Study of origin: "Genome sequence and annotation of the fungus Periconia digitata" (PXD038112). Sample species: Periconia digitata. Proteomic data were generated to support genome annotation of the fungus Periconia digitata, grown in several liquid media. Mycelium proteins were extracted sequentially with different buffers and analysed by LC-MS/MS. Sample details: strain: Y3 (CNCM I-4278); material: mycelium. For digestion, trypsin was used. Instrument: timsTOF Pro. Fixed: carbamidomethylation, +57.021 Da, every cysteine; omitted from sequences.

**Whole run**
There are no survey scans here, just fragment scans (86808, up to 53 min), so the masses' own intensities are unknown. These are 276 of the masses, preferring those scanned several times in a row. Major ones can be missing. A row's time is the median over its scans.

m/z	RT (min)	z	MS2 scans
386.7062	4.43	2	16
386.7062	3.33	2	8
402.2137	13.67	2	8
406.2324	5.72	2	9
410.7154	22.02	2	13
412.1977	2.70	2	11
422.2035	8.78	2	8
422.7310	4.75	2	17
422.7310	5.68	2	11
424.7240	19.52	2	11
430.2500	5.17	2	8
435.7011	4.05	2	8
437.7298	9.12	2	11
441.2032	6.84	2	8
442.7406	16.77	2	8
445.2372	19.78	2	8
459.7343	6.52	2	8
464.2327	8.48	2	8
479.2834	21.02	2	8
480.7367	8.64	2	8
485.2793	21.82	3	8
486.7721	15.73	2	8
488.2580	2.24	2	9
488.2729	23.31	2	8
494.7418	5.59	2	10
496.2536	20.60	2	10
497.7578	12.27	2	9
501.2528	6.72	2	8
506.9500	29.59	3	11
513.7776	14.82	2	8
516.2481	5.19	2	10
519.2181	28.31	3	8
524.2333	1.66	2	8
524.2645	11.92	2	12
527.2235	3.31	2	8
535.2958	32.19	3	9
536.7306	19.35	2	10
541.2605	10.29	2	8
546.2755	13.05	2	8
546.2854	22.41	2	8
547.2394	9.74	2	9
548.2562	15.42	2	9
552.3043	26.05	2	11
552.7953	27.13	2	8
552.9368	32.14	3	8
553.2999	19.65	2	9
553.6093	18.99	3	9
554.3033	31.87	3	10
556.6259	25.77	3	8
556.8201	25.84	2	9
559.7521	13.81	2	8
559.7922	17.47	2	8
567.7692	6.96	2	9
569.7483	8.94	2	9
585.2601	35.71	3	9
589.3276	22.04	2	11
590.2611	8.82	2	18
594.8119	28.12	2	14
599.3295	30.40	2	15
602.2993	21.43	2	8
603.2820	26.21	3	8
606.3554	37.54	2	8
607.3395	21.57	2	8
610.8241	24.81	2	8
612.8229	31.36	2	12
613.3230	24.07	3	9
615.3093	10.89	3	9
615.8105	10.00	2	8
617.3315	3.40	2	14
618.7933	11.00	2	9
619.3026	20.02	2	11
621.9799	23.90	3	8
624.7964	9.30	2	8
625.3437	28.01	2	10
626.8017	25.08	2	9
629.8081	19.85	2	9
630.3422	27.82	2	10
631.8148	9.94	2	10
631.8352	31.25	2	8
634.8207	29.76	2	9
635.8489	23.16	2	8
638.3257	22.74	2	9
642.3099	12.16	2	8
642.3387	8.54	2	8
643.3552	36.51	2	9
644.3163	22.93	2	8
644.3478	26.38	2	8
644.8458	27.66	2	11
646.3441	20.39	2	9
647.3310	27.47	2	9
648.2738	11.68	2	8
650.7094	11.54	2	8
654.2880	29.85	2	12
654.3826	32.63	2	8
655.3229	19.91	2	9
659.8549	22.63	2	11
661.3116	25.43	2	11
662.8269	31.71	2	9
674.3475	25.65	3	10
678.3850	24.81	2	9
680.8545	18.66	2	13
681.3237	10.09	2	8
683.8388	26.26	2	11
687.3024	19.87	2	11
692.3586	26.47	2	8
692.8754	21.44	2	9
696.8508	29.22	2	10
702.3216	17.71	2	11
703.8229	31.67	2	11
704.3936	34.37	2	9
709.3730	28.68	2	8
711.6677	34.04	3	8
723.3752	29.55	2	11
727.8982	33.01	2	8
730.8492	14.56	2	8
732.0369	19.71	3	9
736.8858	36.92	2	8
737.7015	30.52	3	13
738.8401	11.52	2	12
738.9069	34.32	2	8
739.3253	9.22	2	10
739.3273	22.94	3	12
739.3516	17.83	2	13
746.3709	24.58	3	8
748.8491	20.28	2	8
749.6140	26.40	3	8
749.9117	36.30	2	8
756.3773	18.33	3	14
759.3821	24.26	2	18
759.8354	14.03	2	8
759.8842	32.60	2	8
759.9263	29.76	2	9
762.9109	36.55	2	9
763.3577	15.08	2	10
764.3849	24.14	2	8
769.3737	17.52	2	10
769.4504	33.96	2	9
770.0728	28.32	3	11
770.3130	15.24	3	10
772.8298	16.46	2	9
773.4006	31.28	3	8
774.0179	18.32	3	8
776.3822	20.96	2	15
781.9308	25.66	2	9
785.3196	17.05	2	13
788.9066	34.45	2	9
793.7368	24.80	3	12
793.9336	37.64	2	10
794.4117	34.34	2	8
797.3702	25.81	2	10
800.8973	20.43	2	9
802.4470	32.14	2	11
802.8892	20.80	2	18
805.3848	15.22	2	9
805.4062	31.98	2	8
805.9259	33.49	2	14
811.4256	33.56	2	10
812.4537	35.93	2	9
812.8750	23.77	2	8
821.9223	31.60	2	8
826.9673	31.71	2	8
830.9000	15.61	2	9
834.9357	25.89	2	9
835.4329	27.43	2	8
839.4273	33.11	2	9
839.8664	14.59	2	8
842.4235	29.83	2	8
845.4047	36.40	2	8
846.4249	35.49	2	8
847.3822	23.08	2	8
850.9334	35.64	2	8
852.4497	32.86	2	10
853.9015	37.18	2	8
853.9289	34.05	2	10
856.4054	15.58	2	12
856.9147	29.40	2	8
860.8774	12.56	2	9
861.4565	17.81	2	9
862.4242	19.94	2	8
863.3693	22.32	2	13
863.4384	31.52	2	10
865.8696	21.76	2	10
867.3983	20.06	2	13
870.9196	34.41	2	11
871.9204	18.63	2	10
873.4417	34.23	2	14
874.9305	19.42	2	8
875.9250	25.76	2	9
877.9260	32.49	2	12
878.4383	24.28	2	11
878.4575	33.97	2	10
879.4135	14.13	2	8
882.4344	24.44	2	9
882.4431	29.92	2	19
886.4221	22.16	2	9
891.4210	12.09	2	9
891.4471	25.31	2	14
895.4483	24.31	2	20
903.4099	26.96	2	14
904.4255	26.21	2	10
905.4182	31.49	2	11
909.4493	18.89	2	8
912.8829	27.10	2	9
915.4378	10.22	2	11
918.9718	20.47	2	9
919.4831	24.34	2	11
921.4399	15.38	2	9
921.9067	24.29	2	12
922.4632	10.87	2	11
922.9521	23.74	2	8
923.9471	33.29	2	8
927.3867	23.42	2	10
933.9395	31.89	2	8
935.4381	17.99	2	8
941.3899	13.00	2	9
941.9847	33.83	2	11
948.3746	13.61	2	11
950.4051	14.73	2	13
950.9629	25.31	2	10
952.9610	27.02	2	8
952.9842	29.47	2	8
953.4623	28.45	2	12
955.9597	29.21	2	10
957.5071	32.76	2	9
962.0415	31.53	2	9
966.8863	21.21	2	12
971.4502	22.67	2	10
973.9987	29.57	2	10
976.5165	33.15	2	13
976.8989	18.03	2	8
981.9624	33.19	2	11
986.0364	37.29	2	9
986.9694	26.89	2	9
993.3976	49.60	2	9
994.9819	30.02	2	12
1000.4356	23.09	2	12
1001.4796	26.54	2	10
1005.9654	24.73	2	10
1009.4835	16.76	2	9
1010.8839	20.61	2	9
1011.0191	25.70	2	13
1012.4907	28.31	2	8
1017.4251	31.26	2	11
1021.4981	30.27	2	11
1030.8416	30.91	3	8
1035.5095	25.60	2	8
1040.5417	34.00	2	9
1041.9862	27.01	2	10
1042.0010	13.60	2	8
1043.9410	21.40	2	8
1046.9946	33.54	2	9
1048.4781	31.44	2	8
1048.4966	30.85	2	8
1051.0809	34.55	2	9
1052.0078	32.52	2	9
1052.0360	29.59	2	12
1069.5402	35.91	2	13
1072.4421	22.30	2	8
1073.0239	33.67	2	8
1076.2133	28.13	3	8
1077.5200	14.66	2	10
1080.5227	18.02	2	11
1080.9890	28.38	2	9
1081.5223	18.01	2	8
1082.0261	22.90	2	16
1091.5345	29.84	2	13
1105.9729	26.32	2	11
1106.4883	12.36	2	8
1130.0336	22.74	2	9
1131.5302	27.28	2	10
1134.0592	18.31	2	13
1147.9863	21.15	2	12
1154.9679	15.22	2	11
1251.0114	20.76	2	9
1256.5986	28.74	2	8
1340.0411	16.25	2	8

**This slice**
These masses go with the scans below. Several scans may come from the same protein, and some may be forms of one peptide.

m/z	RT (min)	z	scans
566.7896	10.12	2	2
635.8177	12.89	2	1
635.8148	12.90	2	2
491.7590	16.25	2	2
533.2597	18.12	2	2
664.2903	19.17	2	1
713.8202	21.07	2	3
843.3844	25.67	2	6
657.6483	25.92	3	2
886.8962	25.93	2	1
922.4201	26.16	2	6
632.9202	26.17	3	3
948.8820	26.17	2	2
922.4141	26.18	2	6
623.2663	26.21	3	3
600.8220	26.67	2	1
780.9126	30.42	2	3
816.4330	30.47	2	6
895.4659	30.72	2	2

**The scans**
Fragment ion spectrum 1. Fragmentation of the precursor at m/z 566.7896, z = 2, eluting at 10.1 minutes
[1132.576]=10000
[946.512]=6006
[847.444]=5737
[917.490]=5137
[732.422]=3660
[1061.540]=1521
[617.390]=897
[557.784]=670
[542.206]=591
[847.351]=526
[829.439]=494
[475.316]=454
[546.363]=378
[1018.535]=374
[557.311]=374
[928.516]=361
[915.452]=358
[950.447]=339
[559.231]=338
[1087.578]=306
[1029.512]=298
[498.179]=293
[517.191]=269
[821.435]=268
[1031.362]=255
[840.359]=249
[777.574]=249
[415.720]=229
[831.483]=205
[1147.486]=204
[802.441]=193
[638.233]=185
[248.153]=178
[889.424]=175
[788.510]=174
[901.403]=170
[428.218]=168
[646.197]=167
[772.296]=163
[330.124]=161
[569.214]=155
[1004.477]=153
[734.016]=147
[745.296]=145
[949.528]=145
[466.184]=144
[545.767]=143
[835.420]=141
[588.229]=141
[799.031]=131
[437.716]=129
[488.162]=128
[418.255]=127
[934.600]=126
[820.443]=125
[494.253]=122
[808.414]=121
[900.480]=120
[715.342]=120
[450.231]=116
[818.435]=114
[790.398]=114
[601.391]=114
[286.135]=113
Identified fragments: 286.135 [b3], 330.124 [DVD internal], 415.720 [y8-NH3++], 475.316 [y4], 498.179 [b5-H2O], 546.363 [y5], 557.784 [precursor-H2O++], 569.214 [b6-H2O], 617.390 [y6], 732.422 [y7], 745.296 [b8], 829.439 [y8-H2O], 840.359 [b9-H2O], 847.444 [y8], 928.516 [y9-H2O], 946.512 [y9], 1061.540 [y10], 1132.576 [precursor]
Ranked matches:
1. ADVDDAASLKK [99%]
Protein: NmrA-like domain-containing protein (PDIGIT_LOCUS443, A0A9W4XD40)

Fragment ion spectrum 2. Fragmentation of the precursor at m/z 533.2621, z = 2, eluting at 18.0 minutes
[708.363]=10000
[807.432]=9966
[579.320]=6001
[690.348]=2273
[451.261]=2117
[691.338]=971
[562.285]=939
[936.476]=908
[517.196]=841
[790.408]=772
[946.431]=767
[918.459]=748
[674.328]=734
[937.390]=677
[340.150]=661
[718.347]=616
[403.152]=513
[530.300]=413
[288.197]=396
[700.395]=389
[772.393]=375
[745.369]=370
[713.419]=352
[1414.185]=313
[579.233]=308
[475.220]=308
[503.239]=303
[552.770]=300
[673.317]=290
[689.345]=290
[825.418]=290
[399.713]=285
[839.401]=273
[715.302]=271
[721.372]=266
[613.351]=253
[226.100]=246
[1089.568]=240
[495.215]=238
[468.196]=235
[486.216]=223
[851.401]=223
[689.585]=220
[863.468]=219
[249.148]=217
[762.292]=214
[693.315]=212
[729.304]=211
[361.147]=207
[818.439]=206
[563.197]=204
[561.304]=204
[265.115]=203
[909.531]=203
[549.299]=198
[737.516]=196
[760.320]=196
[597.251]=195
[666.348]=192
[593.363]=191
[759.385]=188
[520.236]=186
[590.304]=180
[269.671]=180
Identified fragments: 288.197 [y2], 340.150 [b3-H2O], 451.261 [y3], 486.216 [EVEQ internal], 520.236 [VEQY internal], 579.320 [y4], 597.251 [b5-H2O], 690.348 [y5-H2O], 691.338 [y5-NH3], 708.363 [y5], 760.320 [b6-H2O], 790.408 [y6-NH3], 807.432 [y6], 918.459 [y7-H2O], 936.476 [y7]
Ranked matches:
1. EEVEQYIR [98%]
Protein: NmrA-like domain-containing protein (PDIGIT_LOCUS443, A0A9W4XD40)

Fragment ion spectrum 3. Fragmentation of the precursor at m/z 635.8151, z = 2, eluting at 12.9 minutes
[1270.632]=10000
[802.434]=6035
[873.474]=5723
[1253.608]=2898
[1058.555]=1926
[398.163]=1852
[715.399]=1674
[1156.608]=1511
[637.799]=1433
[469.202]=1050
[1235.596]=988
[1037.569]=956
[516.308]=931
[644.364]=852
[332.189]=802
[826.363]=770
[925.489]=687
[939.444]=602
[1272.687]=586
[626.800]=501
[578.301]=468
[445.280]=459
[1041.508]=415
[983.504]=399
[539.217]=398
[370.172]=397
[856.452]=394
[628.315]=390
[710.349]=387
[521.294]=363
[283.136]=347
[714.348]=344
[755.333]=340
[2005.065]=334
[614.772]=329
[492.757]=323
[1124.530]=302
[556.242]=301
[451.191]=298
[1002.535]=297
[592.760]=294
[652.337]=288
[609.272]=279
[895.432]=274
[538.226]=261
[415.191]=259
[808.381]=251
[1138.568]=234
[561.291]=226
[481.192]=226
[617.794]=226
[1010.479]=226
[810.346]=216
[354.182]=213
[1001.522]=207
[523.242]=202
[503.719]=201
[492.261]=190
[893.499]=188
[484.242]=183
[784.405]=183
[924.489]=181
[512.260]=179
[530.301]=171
Identified fragments: 283.136 [PGQ internal], 332.189 [y3], 398.163 [b4], 445.280 [y4], 451.191 [b5-H2O], 469.202 [b5], 492.261 [y10-H2O++], 492.757 [y10-NH3++], 516.308 [y5], 538.226 [b6-H2O], 539.217 [b6-NH3], 556.242 [b6], 578.301 [y12++], 609.272 [b7-H2O], 626.800 [precursor-H2O++], 644.364 [y6], 715.399 [y7], 755.333 [b8], 802.434 [y8], 826.363 [b9], 856.452 [y9-NH3], 873.474 [y9], 939.444 [b10], 983.504 [y10-H2O], 1001.522 [y10], 1010.479 [b11], 1041.508 [y11-NH3], 1058.555 [y11], 1124.530 [b12], 1138.568 [y12-NH3], 1270.632 [precursor]
Ranked matches:
1. DPGQASAQALANK [99%]
Protein: NmrA-like domain-containing protein (PDIGIT_LOCUS443, A0A9W4XD40)

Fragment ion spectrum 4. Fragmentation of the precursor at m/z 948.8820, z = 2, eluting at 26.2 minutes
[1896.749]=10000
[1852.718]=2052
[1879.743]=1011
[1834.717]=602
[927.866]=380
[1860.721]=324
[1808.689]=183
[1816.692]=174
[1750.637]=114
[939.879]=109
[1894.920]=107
Identified fragments: 939.879 [precursor-H2O++], 1750.637 [b17], 1808.689 [y17-NH3], 1896.749 [precursor]
Ranked matches:
1. ASGTTVVCDSGDFATIDK and an iron(III) ion in place of three protons (+52.911 Da), position not fixed by the fragments [25%]
Protein: Transaldolase (PDIGIT_LOCUS14027, A0A9W4UTG1), if the peptide is right

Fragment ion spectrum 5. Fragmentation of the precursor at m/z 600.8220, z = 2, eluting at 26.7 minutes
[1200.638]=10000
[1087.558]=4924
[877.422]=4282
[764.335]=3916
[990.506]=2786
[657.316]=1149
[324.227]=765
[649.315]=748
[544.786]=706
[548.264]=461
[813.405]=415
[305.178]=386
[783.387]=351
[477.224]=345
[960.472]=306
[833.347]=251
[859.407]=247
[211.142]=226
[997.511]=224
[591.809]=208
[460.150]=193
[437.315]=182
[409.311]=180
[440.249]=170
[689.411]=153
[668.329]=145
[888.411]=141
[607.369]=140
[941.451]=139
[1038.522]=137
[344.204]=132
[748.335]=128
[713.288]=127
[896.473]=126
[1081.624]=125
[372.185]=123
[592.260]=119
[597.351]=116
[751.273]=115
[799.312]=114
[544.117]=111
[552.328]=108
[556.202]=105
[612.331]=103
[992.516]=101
Identified fragments: 211.142 [b2], 305.178 [y3], 324.227 [b3], 437.315 [b4], 477.224 [y5], 548.264 [y6], 649.315 [y7], 764.335 [y8], 859.407 [y9-H2O], 877.422 [y9], 896.473 [b9], 990.506 [y10], 997.511 [b10], 1087.558 [y11], 1200.638 [precursor]
Ranked matches:
1. LPLIDTAGDTGK [99%]
Protein: NmrA-like domain-containing protein (PDIGIT_LOCUS443, A0A9W4XD40)

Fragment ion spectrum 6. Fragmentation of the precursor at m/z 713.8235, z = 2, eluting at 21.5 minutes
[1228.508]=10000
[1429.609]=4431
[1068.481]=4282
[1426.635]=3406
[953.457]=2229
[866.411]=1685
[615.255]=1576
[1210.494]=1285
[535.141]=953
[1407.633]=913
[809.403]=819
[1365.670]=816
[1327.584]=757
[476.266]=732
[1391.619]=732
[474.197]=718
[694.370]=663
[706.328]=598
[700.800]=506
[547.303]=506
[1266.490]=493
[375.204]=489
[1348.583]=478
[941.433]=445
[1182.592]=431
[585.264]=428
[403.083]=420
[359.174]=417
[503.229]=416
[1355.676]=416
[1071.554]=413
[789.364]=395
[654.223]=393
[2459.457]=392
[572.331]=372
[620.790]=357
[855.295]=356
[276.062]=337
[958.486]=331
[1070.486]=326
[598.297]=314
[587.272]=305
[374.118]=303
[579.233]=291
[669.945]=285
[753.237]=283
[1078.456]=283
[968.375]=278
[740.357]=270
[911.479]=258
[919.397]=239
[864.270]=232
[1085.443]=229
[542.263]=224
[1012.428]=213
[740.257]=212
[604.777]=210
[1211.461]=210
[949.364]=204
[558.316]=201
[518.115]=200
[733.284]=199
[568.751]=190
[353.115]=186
Identified fragments: 276.062 [CD internal], 359.174 [b3], 474.197 [b4], 476.266 [y4], 547.303 [y5], 694.370 [y6], 733.284 [b7], 809.403 [y7], 866.411 [y8], 953.457 [y9], 1068.481 [y10], 1210.494 [y11-H2O], 1228.508 [y11], 1327.584 [y12]
Ranked matches:
1. VVCDSGDFATIDK [99%]
Protein: Transaldolase (PDIGIT_LOCUS14027, A0A9W4UTG1)

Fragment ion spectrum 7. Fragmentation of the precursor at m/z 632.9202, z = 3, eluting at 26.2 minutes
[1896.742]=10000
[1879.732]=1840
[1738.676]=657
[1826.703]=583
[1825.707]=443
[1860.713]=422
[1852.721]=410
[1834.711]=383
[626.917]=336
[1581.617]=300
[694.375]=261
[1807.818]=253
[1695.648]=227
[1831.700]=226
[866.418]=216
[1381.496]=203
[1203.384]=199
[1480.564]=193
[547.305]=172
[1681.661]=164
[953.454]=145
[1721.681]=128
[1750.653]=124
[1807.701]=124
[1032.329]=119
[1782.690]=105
Identified fragments: 547.305 [y5], 626.917 [precursor-H2O+++], 694.375 [y6], 866.418 [y8], 953.454 [y9], 1203.384 [b12], 1681.661 [y15], 1721.681 [y16-NH3], 1738.676 [y16], 1750.653 [b17], 1807.701 [y17-H2O], 1825.707 [y17], 1826.703 [y17 13C], 1896.742 [precursor]
Ranked matches:
1. ASGTTVVCDSGDFATIDK with an iron(III) ion in place of three protons (+52.911 Da) (unlocalised) [40%]
Protein: Transaldolase (PDIGIT_LOCUS14027, A0A9W4UTG1), if the peptide is right

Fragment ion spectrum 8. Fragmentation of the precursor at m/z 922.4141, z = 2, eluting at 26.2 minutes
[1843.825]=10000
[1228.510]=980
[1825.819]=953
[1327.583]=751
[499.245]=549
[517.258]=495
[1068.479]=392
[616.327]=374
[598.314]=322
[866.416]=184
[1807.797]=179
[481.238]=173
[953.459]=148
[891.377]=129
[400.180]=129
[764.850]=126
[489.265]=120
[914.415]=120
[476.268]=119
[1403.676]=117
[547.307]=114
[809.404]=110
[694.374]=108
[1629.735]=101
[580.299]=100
Compared with scan 6, the neutral mass is about 417.18 Da heavier. The peaks in common include that scan's y5, y6, y7, y8, y9, y10, y11 and y12. Shifted by that mass: that scan's b4 to 891.377 (b9 here).
Identified fragments: 400.180 [b5-H2O], 476.268 [y4], 489.265 [a6], 499.245 [b6-H2O], 517.258 [b6], 547.307 [y5], 598.314 [b7-H2O], 616.327 [b7], 694.374 [y6], 809.404 [y7], 866.416 [y8], 891.377 [b9], 953.459 [y9], 1068.479 [y10], 1228.510 [y11], 1327.583 [y12], 1843.825 [precursor]
Ranked matches:
1. ASGTTVVCDSGDFATIDK [99%]
Protein: Transaldolase (PDIGIT_LOCUS14027, A0A9W4UTG1)

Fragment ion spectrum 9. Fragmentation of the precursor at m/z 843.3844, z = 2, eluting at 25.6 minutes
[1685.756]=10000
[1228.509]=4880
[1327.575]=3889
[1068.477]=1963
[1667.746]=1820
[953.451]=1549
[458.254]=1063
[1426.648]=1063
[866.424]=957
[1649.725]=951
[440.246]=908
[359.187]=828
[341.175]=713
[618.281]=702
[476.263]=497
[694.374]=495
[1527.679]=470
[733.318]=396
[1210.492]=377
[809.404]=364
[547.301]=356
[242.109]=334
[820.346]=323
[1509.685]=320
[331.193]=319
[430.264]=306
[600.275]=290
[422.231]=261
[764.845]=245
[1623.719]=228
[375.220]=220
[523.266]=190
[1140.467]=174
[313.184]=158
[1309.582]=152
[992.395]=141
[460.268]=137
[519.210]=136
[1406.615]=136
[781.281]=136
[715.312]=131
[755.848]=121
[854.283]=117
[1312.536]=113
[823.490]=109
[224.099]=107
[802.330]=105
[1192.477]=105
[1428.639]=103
Relative to scan 8, the neutral mass is about 158.06 Da lighter. Recurring here: that scan's y5, y6, y7, y8, y9, y10, y11 and y12. Shifted by that mass: scan 8's b9 to 733.318 (b7 here).
Identified fragments: 242.109 [b3-H2O], 331.193 [a4], 341.175 [b4-H2O], 359.187 [b4], 375.220 [y3], 430.264 [a5], 440.246 [b5-H2O], 458.254 [b5], 476.263 [y4], 547.301 [y5], 600.275 [b6-H2O], 618.281 [b6], 694.374 [y6], 715.312 [b7-H2O], 733.318 [b7], 755.848 [y14-NH3++], 802.330 [b8-H2O], 809.404 [y7], 820.346 [b8], 866.424 [y8], 953.451 [y9], 992.395 [b10], 1068.477 [y10], 1192.477 [b12-H2O], 1210.492 [b12], 1228.509 [y11], 1309.582 [y12-H2O], 1327.575 [y12], 1406.615 [b14-H2O], 1426.648 [y13], 1509.685 [y14-H2O], 1527.679 [y14], 1685.756 [precursor]
Ranked matches:
1. GTTVVCDSGDFATIDK [99%]
Protein: Transaldolase (PDIGIT_LOCUS14027, A0A9W4UTG1)

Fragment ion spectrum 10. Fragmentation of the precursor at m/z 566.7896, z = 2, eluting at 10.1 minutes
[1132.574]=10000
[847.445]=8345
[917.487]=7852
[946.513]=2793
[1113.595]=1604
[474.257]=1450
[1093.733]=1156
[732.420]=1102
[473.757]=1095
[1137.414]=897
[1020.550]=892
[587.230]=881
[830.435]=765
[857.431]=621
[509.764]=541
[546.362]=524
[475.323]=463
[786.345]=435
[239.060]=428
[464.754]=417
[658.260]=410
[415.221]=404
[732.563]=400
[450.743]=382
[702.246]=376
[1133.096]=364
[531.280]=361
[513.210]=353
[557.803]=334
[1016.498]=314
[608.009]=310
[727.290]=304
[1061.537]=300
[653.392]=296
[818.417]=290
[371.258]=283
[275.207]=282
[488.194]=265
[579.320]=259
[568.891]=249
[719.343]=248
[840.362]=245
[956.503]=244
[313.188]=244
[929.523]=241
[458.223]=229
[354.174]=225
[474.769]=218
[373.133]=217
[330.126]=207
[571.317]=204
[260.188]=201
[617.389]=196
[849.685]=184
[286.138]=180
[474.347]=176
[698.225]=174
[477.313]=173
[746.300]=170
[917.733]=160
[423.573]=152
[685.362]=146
The same precursor as scan 1 and at about the same time. Shared peaks include scan 1's b3, y4, y5, y6, y7, y8, y9 and y10.
Identified fragments: 275.207 [y2], 286.138 [b3], 330.126 [DVD internal], 371.258 [y3-NH3], 373.133 [DDAA internal], 415.221 [y8-H2O++], 464.754 [y9-H2O++], 473.757 [y9++], 475.323 [y4], 531.280 [y10++], 546.362 [y5], 587.230 [b6], 617.389 [y6], 658.260 [b7], 727.290 [b8-H2O], 732.420 [y7], 830.435 [y8-NH3], 840.362 [b9-H2O], 847.445 [y8], 946.513 [y9], 1061.537 [y10], 1132.574 [precursor]
Ranked matches:
1. ADVDDAASLKK [99%]
Protein: NmrA-like domain-containing protein (PDIGIT_LOCUS443, A0A9W4XD40)

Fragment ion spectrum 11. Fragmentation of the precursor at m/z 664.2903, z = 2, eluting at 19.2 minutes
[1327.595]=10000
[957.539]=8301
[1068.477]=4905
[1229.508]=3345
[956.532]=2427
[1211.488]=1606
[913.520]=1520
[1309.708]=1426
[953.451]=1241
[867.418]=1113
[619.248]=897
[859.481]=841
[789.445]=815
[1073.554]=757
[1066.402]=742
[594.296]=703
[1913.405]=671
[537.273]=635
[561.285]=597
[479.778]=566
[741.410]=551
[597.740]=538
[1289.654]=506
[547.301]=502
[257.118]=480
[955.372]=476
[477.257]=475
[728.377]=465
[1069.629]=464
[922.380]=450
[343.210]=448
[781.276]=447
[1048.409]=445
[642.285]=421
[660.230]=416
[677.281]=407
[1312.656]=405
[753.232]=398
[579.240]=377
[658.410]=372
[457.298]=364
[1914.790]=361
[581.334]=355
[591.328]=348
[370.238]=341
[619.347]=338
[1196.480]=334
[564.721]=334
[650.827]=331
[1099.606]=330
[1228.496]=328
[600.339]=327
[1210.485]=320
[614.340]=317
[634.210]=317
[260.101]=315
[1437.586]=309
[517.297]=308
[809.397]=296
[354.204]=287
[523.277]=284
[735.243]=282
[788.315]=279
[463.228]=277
Against scan 6, this peptide measures about 99.07 Da lighter. Recurring here: that scan's y5, y7, y9, y10 and y11. Shifted by that mass: scan 6's b3 to 260.101 (b2 here), b7 to 634.210 (b6 here).
Identified fragments: 260.101 [b2], 547.301 [y5], 634.210 [b6], 781.276 [b7], 809.397 [y7], 953.451 [y9], 1068.477 [y10], 1210.485 [y11-H2O], 1211.488 [y11-NH3], 1228.496 [y11]
Ranked matches:
1. VCDSGDFATIDK [99%]
Protein: Transaldolase (PDIGIT_LOCUS14027, A0A9W4UTG1)

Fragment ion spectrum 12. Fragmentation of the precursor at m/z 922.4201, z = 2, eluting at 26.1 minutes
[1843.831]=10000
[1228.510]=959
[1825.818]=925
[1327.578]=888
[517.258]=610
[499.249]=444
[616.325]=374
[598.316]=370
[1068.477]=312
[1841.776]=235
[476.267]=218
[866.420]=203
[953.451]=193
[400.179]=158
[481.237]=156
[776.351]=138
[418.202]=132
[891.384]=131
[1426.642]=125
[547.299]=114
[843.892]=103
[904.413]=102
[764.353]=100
The same precursor as scan 8 and at about the same time. The peaks in common include that scan's b9, y4, y5, y8, y9, y10, y11 and y12.
Identified fragments: 400.179 [b5-H2O], 476.267 [y4], 499.249 [b6-H2O], 517.258 [b6], 547.299 [y5], 598.316 [b7-H2O], 616.325 [b7], 764.353 [y14++], 776.351 [b8], 866.420 [y8], 891.384 [b9], 953.451 [y9], 1068.477 [y10], 1228.510 [y11], 1327.578 [y12], 1426.642 [y13], 1843.831 [precursor]
Ranked matches:
1. ASGTTVVCDSGDFATIDK [99%]
Protein: Transaldolase (PDIGIT_LOCUS14027, A0A9W4UTG1)

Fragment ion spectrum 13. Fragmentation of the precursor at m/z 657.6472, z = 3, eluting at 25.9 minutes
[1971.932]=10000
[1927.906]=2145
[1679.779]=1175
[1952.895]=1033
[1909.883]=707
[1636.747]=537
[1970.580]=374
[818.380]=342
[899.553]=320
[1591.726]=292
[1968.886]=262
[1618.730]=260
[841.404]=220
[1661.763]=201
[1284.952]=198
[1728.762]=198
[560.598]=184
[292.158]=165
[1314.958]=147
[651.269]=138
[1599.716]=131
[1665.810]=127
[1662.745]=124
Identified fragments: 560.598 [y16+++], 899.553 [y9], 1661.763 [y16-H2O], 1662.745 [y16-NH3], 1679.779 [y16]
Ranked matches:
1. YKPQDATTNPSLILAASK and an iron(III) ion in place of three protons (+52.911 Da), position not fixed by the fragments [40%]
Protein: Transaldolase (PDIGIT_LOCUS14027, A0A9W4UTG1), if the peptide is right

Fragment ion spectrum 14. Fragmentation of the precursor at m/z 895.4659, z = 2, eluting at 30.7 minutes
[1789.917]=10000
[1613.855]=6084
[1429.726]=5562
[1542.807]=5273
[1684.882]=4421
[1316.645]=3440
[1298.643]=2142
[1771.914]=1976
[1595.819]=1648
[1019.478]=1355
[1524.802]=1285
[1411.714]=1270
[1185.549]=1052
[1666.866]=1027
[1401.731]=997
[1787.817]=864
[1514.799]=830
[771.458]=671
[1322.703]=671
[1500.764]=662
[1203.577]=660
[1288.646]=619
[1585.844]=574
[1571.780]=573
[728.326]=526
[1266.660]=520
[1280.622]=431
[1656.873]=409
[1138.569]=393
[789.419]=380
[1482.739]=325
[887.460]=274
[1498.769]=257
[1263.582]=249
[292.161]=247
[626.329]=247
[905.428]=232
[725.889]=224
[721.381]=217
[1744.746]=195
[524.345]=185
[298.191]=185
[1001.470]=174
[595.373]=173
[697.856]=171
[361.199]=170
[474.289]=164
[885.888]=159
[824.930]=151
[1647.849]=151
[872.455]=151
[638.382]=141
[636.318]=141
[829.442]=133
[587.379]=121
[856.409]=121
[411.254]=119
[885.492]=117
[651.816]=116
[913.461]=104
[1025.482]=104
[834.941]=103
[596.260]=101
Identified fragments: 292.161 [b2], 474.289 [y5], 524.345 [PSLIL internal], 587.379 [y6], 771.458 [y8], 885.492 [y9], 905.428 [b8], 1001.470 [b9-H2O], 1019.478 [b9], 1185.549 [b11-H2O], 1203.577 [b11], 1288.646 [a12], 1298.643 [b12-H2O], 1316.645 [b12], 1401.731 [y14], 1411.714 [b13-H2O], 1429.726 [b13], 1498.769 [y15], 1524.802 [b14-H2O], 1542.807 [b14], 1585.844 [a15], 1595.819 [b15-H2O], 1613.855 [b15], 1666.866 [b16-H2O], 1684.882 [b16], 1789.917 [precursor]
Ranked matches:
1. YKPQDATTNPSLILAAS [99%]
Protein: Transaldolase (PDIGIT_LOCUS14027, A0A9W4UTG1)

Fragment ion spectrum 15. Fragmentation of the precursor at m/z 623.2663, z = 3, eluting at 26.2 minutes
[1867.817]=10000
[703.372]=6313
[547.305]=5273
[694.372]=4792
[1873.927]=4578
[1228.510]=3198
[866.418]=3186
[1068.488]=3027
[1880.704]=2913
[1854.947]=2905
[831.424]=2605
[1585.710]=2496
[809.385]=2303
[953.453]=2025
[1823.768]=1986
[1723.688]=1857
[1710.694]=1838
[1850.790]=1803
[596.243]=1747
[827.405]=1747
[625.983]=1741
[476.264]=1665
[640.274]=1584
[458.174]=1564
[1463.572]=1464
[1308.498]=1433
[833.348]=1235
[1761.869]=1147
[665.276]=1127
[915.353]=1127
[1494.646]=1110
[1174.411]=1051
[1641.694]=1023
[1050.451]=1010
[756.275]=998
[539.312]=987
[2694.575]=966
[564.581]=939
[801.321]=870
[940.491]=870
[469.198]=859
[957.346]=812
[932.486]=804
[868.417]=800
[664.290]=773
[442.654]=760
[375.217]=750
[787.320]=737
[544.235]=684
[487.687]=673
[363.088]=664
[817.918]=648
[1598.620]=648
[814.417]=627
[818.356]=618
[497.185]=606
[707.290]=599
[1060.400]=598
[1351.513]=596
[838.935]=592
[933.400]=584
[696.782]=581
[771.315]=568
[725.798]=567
Identified fragments: nothing assigned
Ranked matches: not identified

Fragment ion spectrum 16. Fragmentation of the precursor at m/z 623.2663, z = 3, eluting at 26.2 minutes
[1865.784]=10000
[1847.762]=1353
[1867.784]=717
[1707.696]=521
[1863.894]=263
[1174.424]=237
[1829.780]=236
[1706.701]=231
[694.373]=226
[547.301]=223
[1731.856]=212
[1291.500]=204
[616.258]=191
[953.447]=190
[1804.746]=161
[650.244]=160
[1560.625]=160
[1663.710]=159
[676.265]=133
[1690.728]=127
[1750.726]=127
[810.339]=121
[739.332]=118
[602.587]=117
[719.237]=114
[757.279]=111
Identified fragments: 547.301 [y5], 676.265 [y12++], 694.373 [y6], 953.447 [y9], 1174.424 [b12], 1867.784 [precursor]
Ranked matches:
1. ASGTTVVCDSGDFATIDK and an aluminium ion in place of three protons (+23.958 Da), position not fixed by the fragments [40%]
Protein: Transaldolase (PDIGIT_LOCUS14027, A0A9W4UTG1), if the peptide is right

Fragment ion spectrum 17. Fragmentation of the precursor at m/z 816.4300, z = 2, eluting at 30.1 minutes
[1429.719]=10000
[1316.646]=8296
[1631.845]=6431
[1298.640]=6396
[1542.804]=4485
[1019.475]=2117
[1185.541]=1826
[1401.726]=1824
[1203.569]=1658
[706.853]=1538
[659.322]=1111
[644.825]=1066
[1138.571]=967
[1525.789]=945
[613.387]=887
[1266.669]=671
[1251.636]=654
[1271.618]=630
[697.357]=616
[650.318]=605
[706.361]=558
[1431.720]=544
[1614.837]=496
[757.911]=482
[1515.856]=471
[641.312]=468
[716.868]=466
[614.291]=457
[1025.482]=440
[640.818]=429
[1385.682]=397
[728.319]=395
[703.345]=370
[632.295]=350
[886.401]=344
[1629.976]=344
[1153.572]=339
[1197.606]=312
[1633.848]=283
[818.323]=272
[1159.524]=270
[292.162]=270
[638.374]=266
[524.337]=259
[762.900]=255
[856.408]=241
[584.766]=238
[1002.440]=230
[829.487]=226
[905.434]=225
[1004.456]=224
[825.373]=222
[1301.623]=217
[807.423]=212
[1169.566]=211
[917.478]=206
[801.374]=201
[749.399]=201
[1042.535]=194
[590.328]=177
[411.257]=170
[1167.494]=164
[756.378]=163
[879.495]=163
Relative to scan 14, this peptide measures about 158.07 Da lighter. Recurring here: scan 14's b2, b8, b9, b11, b12, b13 and b14. Moved by the same mass: that scan's y8 to 613.387 (y6 here).
Identified fragments: 292.162 [b2], 411.257 [PSLI internal], 524.337 [PSLIL internal], 613.387 [y6], 614.291 [b5-H2O], 632.295 [b5], 650.318 [b12-NH3++], 703.345 [b6], 706.361 [b13-H2O++], 706.853 [b13-NH3++], 762.900 [b14-H2O++], 807.423 [precursor-H2O++], 905.434 [b8], 1002.440 [b9-NH3], 1019.475 [b9], 1185.541 [b11-H2O], 1203.569 [b11], 1298.640 [b12-H2O], 1316.646 [b12], 1401.726 [a13], 1429.719 [b13], 1525.789 [b14-NH3], 1542.804 [b14], 1631.845 [precursor]
Ranked matches:
1. YKPQDATTNPSLILA [99%]
Protein: Transaldolase (PDIGIT_LOCUS14027, A0A9W4UTG1)

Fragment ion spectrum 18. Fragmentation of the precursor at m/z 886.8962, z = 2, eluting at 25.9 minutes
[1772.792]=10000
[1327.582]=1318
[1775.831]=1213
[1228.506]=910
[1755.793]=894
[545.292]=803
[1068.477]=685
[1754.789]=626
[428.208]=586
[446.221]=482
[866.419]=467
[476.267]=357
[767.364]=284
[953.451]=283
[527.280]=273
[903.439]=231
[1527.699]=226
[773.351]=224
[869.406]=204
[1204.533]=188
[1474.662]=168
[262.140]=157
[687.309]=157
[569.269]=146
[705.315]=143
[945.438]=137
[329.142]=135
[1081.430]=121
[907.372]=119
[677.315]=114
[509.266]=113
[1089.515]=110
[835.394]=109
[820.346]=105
Compared with scan 8, this peptide measures about 71.04 Da lighter. Recurring here: scan 8's y4, y8, y9, y10, y11 and y12. Shifted by that mass: that scan's b6 to 446.221 (b5 here), b7 to 545.292 (b6 here), b9 to 820.346 (b8 here).
Identified fragments: 262.140 [y2], 329.142 [b4-H2O], 428.208 [b5-H2O], 446.221 [b5], 476.267 [y4], 527.280 [b6-H2O], 545.292 [b6], 687.309 [b7-H2O], 705.315 [b7], 820.346 [b8], 866.419 [y8], 907.372 [b9], 953.451 [y9], 1068.477 [y10], 1228.506 [y11], 1327.582 [y12], 1527.699 [y14], 1772.792 [precursor]
Ranked matches:
1. SGTTVVCDSGDFATIDK [99%]
Protein: Transaldolase (PDIGIT_LOCUS14027, A0A9W4UTG1)

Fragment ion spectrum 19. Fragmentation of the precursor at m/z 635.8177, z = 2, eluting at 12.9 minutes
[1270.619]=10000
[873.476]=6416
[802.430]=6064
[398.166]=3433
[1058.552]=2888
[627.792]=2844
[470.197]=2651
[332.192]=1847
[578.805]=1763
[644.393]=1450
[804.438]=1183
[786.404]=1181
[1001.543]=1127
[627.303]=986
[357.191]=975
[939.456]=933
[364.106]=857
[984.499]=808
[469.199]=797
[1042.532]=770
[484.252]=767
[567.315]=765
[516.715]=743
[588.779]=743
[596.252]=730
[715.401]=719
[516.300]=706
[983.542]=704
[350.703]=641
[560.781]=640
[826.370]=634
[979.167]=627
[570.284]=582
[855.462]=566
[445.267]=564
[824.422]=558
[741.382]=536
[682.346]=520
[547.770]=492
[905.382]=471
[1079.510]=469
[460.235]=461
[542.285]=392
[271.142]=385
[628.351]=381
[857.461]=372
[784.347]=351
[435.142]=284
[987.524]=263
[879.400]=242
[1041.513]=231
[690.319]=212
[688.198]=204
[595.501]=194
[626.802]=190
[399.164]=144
The same precursor as scan 3 and at about the same time. The peaks in common include that scan's b9, b10, y3, y7, y8, y9, y10 and y11.
Identified fragments: 332.192 [y3], 398.166 [b4], 469.199 [b5], 627.303 [precursor-NH3++], 715.401 [y7], 802.430 [y8], 826.370 [b9], 855.462 [y9-H2O], 873.476 [y9], 939.456 [b10], 983.542 [y10-H2O], 984.499 [y10-NH3], 1001.543 [y10], 1041.513 [y11-NH3], 1058.552 [y11]
Ranked matches:
1. DPGQASAQALANK [99%]
Protein: NmrA-like domain-containing protein (PDIGIT_LOCUS443, A0A9W4XD40)

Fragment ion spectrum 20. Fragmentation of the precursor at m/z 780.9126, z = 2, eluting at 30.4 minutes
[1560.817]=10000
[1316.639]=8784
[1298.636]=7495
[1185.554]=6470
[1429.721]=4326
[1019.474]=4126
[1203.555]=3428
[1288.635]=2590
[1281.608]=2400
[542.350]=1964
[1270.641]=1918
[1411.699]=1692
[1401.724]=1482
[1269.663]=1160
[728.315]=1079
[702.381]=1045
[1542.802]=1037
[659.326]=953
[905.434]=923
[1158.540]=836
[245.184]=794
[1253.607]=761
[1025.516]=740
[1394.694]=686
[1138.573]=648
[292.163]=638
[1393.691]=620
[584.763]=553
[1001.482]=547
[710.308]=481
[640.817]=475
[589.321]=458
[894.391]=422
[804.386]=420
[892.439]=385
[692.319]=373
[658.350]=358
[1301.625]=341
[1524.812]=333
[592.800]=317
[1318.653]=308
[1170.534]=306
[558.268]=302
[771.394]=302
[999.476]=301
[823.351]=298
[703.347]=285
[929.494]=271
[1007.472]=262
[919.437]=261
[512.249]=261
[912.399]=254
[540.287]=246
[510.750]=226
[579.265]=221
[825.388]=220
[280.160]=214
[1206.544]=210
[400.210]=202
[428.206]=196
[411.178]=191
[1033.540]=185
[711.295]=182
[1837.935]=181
Compared with scan 17, the neutral mass is about 71.03 Da lighter. Recurring here: that scan's b2, b8, b9, b11, b12 and b13. Shifted by that mass: scan 17's y6 to 542.350 (y5 here).
Identified fragments: 245.184 [y2], 292.163 [b2], 542.350 [y5], 804.386 [b7], 905.434 [b8], 1019.474 [b9], 1185.554 [b11-H2O], 1203.555 [b11], 1269.663 [y12], 1298.636 [b12-H2O], 1316.639 [b12], 1401.724 [a13], 1411.699 [b13-H2O], 1429.721 [b13], 1560.817 [precursor]
Ranked matches:
1. YKPQDATTNPSLIL [99%]
Protein: Transaldolase (PDIGIT_LOCUS14027, A0A9W4UTG1)

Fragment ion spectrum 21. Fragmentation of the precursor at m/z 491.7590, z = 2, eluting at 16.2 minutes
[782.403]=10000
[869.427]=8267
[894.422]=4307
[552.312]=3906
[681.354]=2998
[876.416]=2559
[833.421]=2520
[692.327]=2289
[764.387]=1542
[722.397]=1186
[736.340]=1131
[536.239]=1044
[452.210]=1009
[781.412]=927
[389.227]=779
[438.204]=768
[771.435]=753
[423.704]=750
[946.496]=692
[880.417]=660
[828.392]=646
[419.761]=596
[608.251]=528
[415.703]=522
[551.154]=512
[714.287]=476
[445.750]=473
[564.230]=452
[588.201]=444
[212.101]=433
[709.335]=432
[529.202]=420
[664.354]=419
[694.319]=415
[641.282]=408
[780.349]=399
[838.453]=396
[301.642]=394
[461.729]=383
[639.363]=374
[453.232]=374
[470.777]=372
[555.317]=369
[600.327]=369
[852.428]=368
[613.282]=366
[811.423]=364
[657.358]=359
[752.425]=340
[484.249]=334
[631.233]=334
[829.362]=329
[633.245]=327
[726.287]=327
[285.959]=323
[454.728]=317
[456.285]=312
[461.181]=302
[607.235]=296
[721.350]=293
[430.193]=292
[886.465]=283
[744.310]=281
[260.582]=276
Identified fragments: 552.312 [y4], 681.354 [y5], 764.387 [y6-H2O], 782.403 [y6], 869.427 [y7]
Ranked matches:
1. LSTEYTIR [75%]
Protein: NmrA-like domain-containing protein (PDIGIT_LOCUS443, A0A9W4XD40), if the peptide is right

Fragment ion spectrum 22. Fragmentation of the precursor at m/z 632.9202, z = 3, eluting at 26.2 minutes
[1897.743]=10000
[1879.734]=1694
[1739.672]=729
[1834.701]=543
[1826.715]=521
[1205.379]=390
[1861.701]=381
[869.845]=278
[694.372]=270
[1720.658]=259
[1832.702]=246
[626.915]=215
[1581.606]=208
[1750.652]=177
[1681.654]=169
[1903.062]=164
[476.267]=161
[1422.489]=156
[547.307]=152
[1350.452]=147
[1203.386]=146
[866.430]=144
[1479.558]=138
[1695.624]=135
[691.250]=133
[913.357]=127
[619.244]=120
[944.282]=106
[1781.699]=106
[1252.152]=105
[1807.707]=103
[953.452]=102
Identified fragments: 476.267 [y4], 547.307 [y5], 626.915 [precursor-H2O+++], 694.372 [y6], 866.430 [y8], 869.845 [y16++], 913.357 [y17++], 944.282 [b9], 953.452 [y9], 1203.386 [b12], 1350.452 [b13], 1479.558 [y13], 1681.654 [y15], 1720.658 [y16-H2O], 1750.652 [b17], 1807.707 [y17-H2O]
Ranked matches:
1. ASGTTVVCDSGDFATIDK with an iron(III) ion in place of three protons (+52.911 Da); the site is not settled [40%]
Protein: Transaldolase (PDIGIT_LOCUS14027, A0A9W4UTG1), if the peptide is right

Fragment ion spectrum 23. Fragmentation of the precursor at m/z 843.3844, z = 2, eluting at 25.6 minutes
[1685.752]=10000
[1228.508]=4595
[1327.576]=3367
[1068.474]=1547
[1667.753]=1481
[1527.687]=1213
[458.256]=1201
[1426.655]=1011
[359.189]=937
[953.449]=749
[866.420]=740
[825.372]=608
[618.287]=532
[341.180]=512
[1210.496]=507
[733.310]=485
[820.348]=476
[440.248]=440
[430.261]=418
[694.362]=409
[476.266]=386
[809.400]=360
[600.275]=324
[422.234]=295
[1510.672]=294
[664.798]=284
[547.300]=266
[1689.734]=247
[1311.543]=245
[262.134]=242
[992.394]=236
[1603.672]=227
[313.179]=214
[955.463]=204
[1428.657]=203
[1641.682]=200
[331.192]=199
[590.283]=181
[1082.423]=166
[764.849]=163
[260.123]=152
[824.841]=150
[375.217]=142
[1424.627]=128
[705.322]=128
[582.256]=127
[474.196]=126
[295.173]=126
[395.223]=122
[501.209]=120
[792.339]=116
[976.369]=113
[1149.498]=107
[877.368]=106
The same precursor as scan 9 and at about the same time. The peaks in common include scan 9's y7, y8, y9, y10, y11, y12, y13 and y14.
Identified fragments: 260.123 [b3], 262.134 [y2], 341.180 [b4-H2O], 359.189 [b4], 375.217 [y3], 430.261 [a5], 440.248 [b5-H2O], 458.256 [b5], 474.196 [VVCD internal], 476.266 [y4], 547.300 [y5], 600.275 [b6-H2O], 618.287 [b6], 694.362 [y6], 705.322 [y13-NH3++], 733.310 [b7], 809.400 [y7], 820.348 [b8], 866.420 [y8], 877.368 [b9], 953.449 [y9], 992.394 [b10], 1068.474 [y10], 1210.496 [b12], 1228.508 [y11], 1311.543 [b13], 1327.576 [y12], 1424.627 [b14], 1426.655 [y13], 1510.672 [y14-NH3], 1527.687 [y14], 1685.752 [precursor]
Ranked matches:
1. GTTVVCDSGDFATIDK [99%]
Protein: Transaldolase (PDIGIT_LOCUS14027, A0A9W4UTG1)

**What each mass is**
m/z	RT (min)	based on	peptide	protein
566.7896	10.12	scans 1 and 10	ADVDDAASLKK	NmrA-like domain-containing protein (A0A9W4XD40)
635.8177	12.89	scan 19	DPGQASAQALANK	NmrA-like domain-containing protein (A0A9W4XD40)
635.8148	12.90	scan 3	DPGQASAQALANK	NmrA-like domain-containing protein (A0A9W4XD40)
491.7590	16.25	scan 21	LSTEYTIR (uncertain)	NmrA-like domain-containing protein (A0A9W4XD40), if the peptide is right
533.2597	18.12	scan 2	EEVEQYIR	NmrA-like domain-containing protein (A0A9W4XD40)
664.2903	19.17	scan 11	VCDSGDFATIDK	Transaldolase (A0A9W4UTG1)
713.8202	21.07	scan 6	VVCDSGDFATIDK	Transaldolase (A0A9W4UTG1)
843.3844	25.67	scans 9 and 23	GTTVVCDSGDFATIDK	Transaldolase (A0A9W4UTG1)
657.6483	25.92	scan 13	YKPQDATTNPSLILAASK with an iron(III) ion in place of three protons (+52.911 Da); the site is not settled (only a guess)	Transaldolase (A0A9W4UTG1), if the peptide is right
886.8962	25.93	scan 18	SGTTVVCDSGDFATIDK	Transaldolase (A0A9W4UTG1)
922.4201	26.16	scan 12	ASGTTVVCDSGDFATIDK	Transaldolase (A0A9W4UTG1)
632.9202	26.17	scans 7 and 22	ASGTTVVCDSGDFATIDK and an iron(III) ion in place of three protons (+52.911 Da), position not fixed by the fragments (only a guess)	Transaldolase (A0A9W4UTG1), if the peptide is right
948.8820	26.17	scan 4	ASGTTVVCDSGDFATIDK and an iron(III) ion in place of three protons (+52.911 Da), position not fixed by the fragments (only a guess)	Transaldolase (A0A9W4UTG1), if the peptide is right
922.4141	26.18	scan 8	ASGTTVVCDSGDFATIDK	Transaldolase (A0A9W4UTG1)
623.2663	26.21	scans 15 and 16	ASGTTVVCDSGDFATIDK plus an aluminium ion in place of three protons (+23.958 Da), site not determined (only a guess)	Transaldolase (A0A9W4UTG1), if the peptide is right
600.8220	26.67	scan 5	LPLIDTAGDTGK	NmrA-like domain-containing protein (A0A9W4XD40)
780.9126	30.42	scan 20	YKPQDATTNPSLIL	Transaldolase (A0A9W4UTG1)
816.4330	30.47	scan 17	YKPQDATTNPSLILA	Transaldolase (A0A9W4UTG1)
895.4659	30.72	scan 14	YKPQDATTNPSLILAAS	Transaldolase (A0A9W4UTG1)

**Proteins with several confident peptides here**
- Scans 1, 2, 3, 5, 10 and 19: 4 peptides of NmrA-like domain-containing protein (PDIGIT_LOCUS443, A0A9W4XD40). These scans cover residues 40-52, 59-69, 138-145 and 189-200 of its 310 residues. Scan 21 may belong here too.
- Scans 6, 8, 9, 11, 12, 14, 17, 18, 20 and 23: 8 peptides of Transaldolase (PDIGIT_LOCUS14027, A0A9W4UTG1). These scans cover residues 10-44 of its 324 residues. Scans 4, 7, 13, 16 and 22 may belong here too.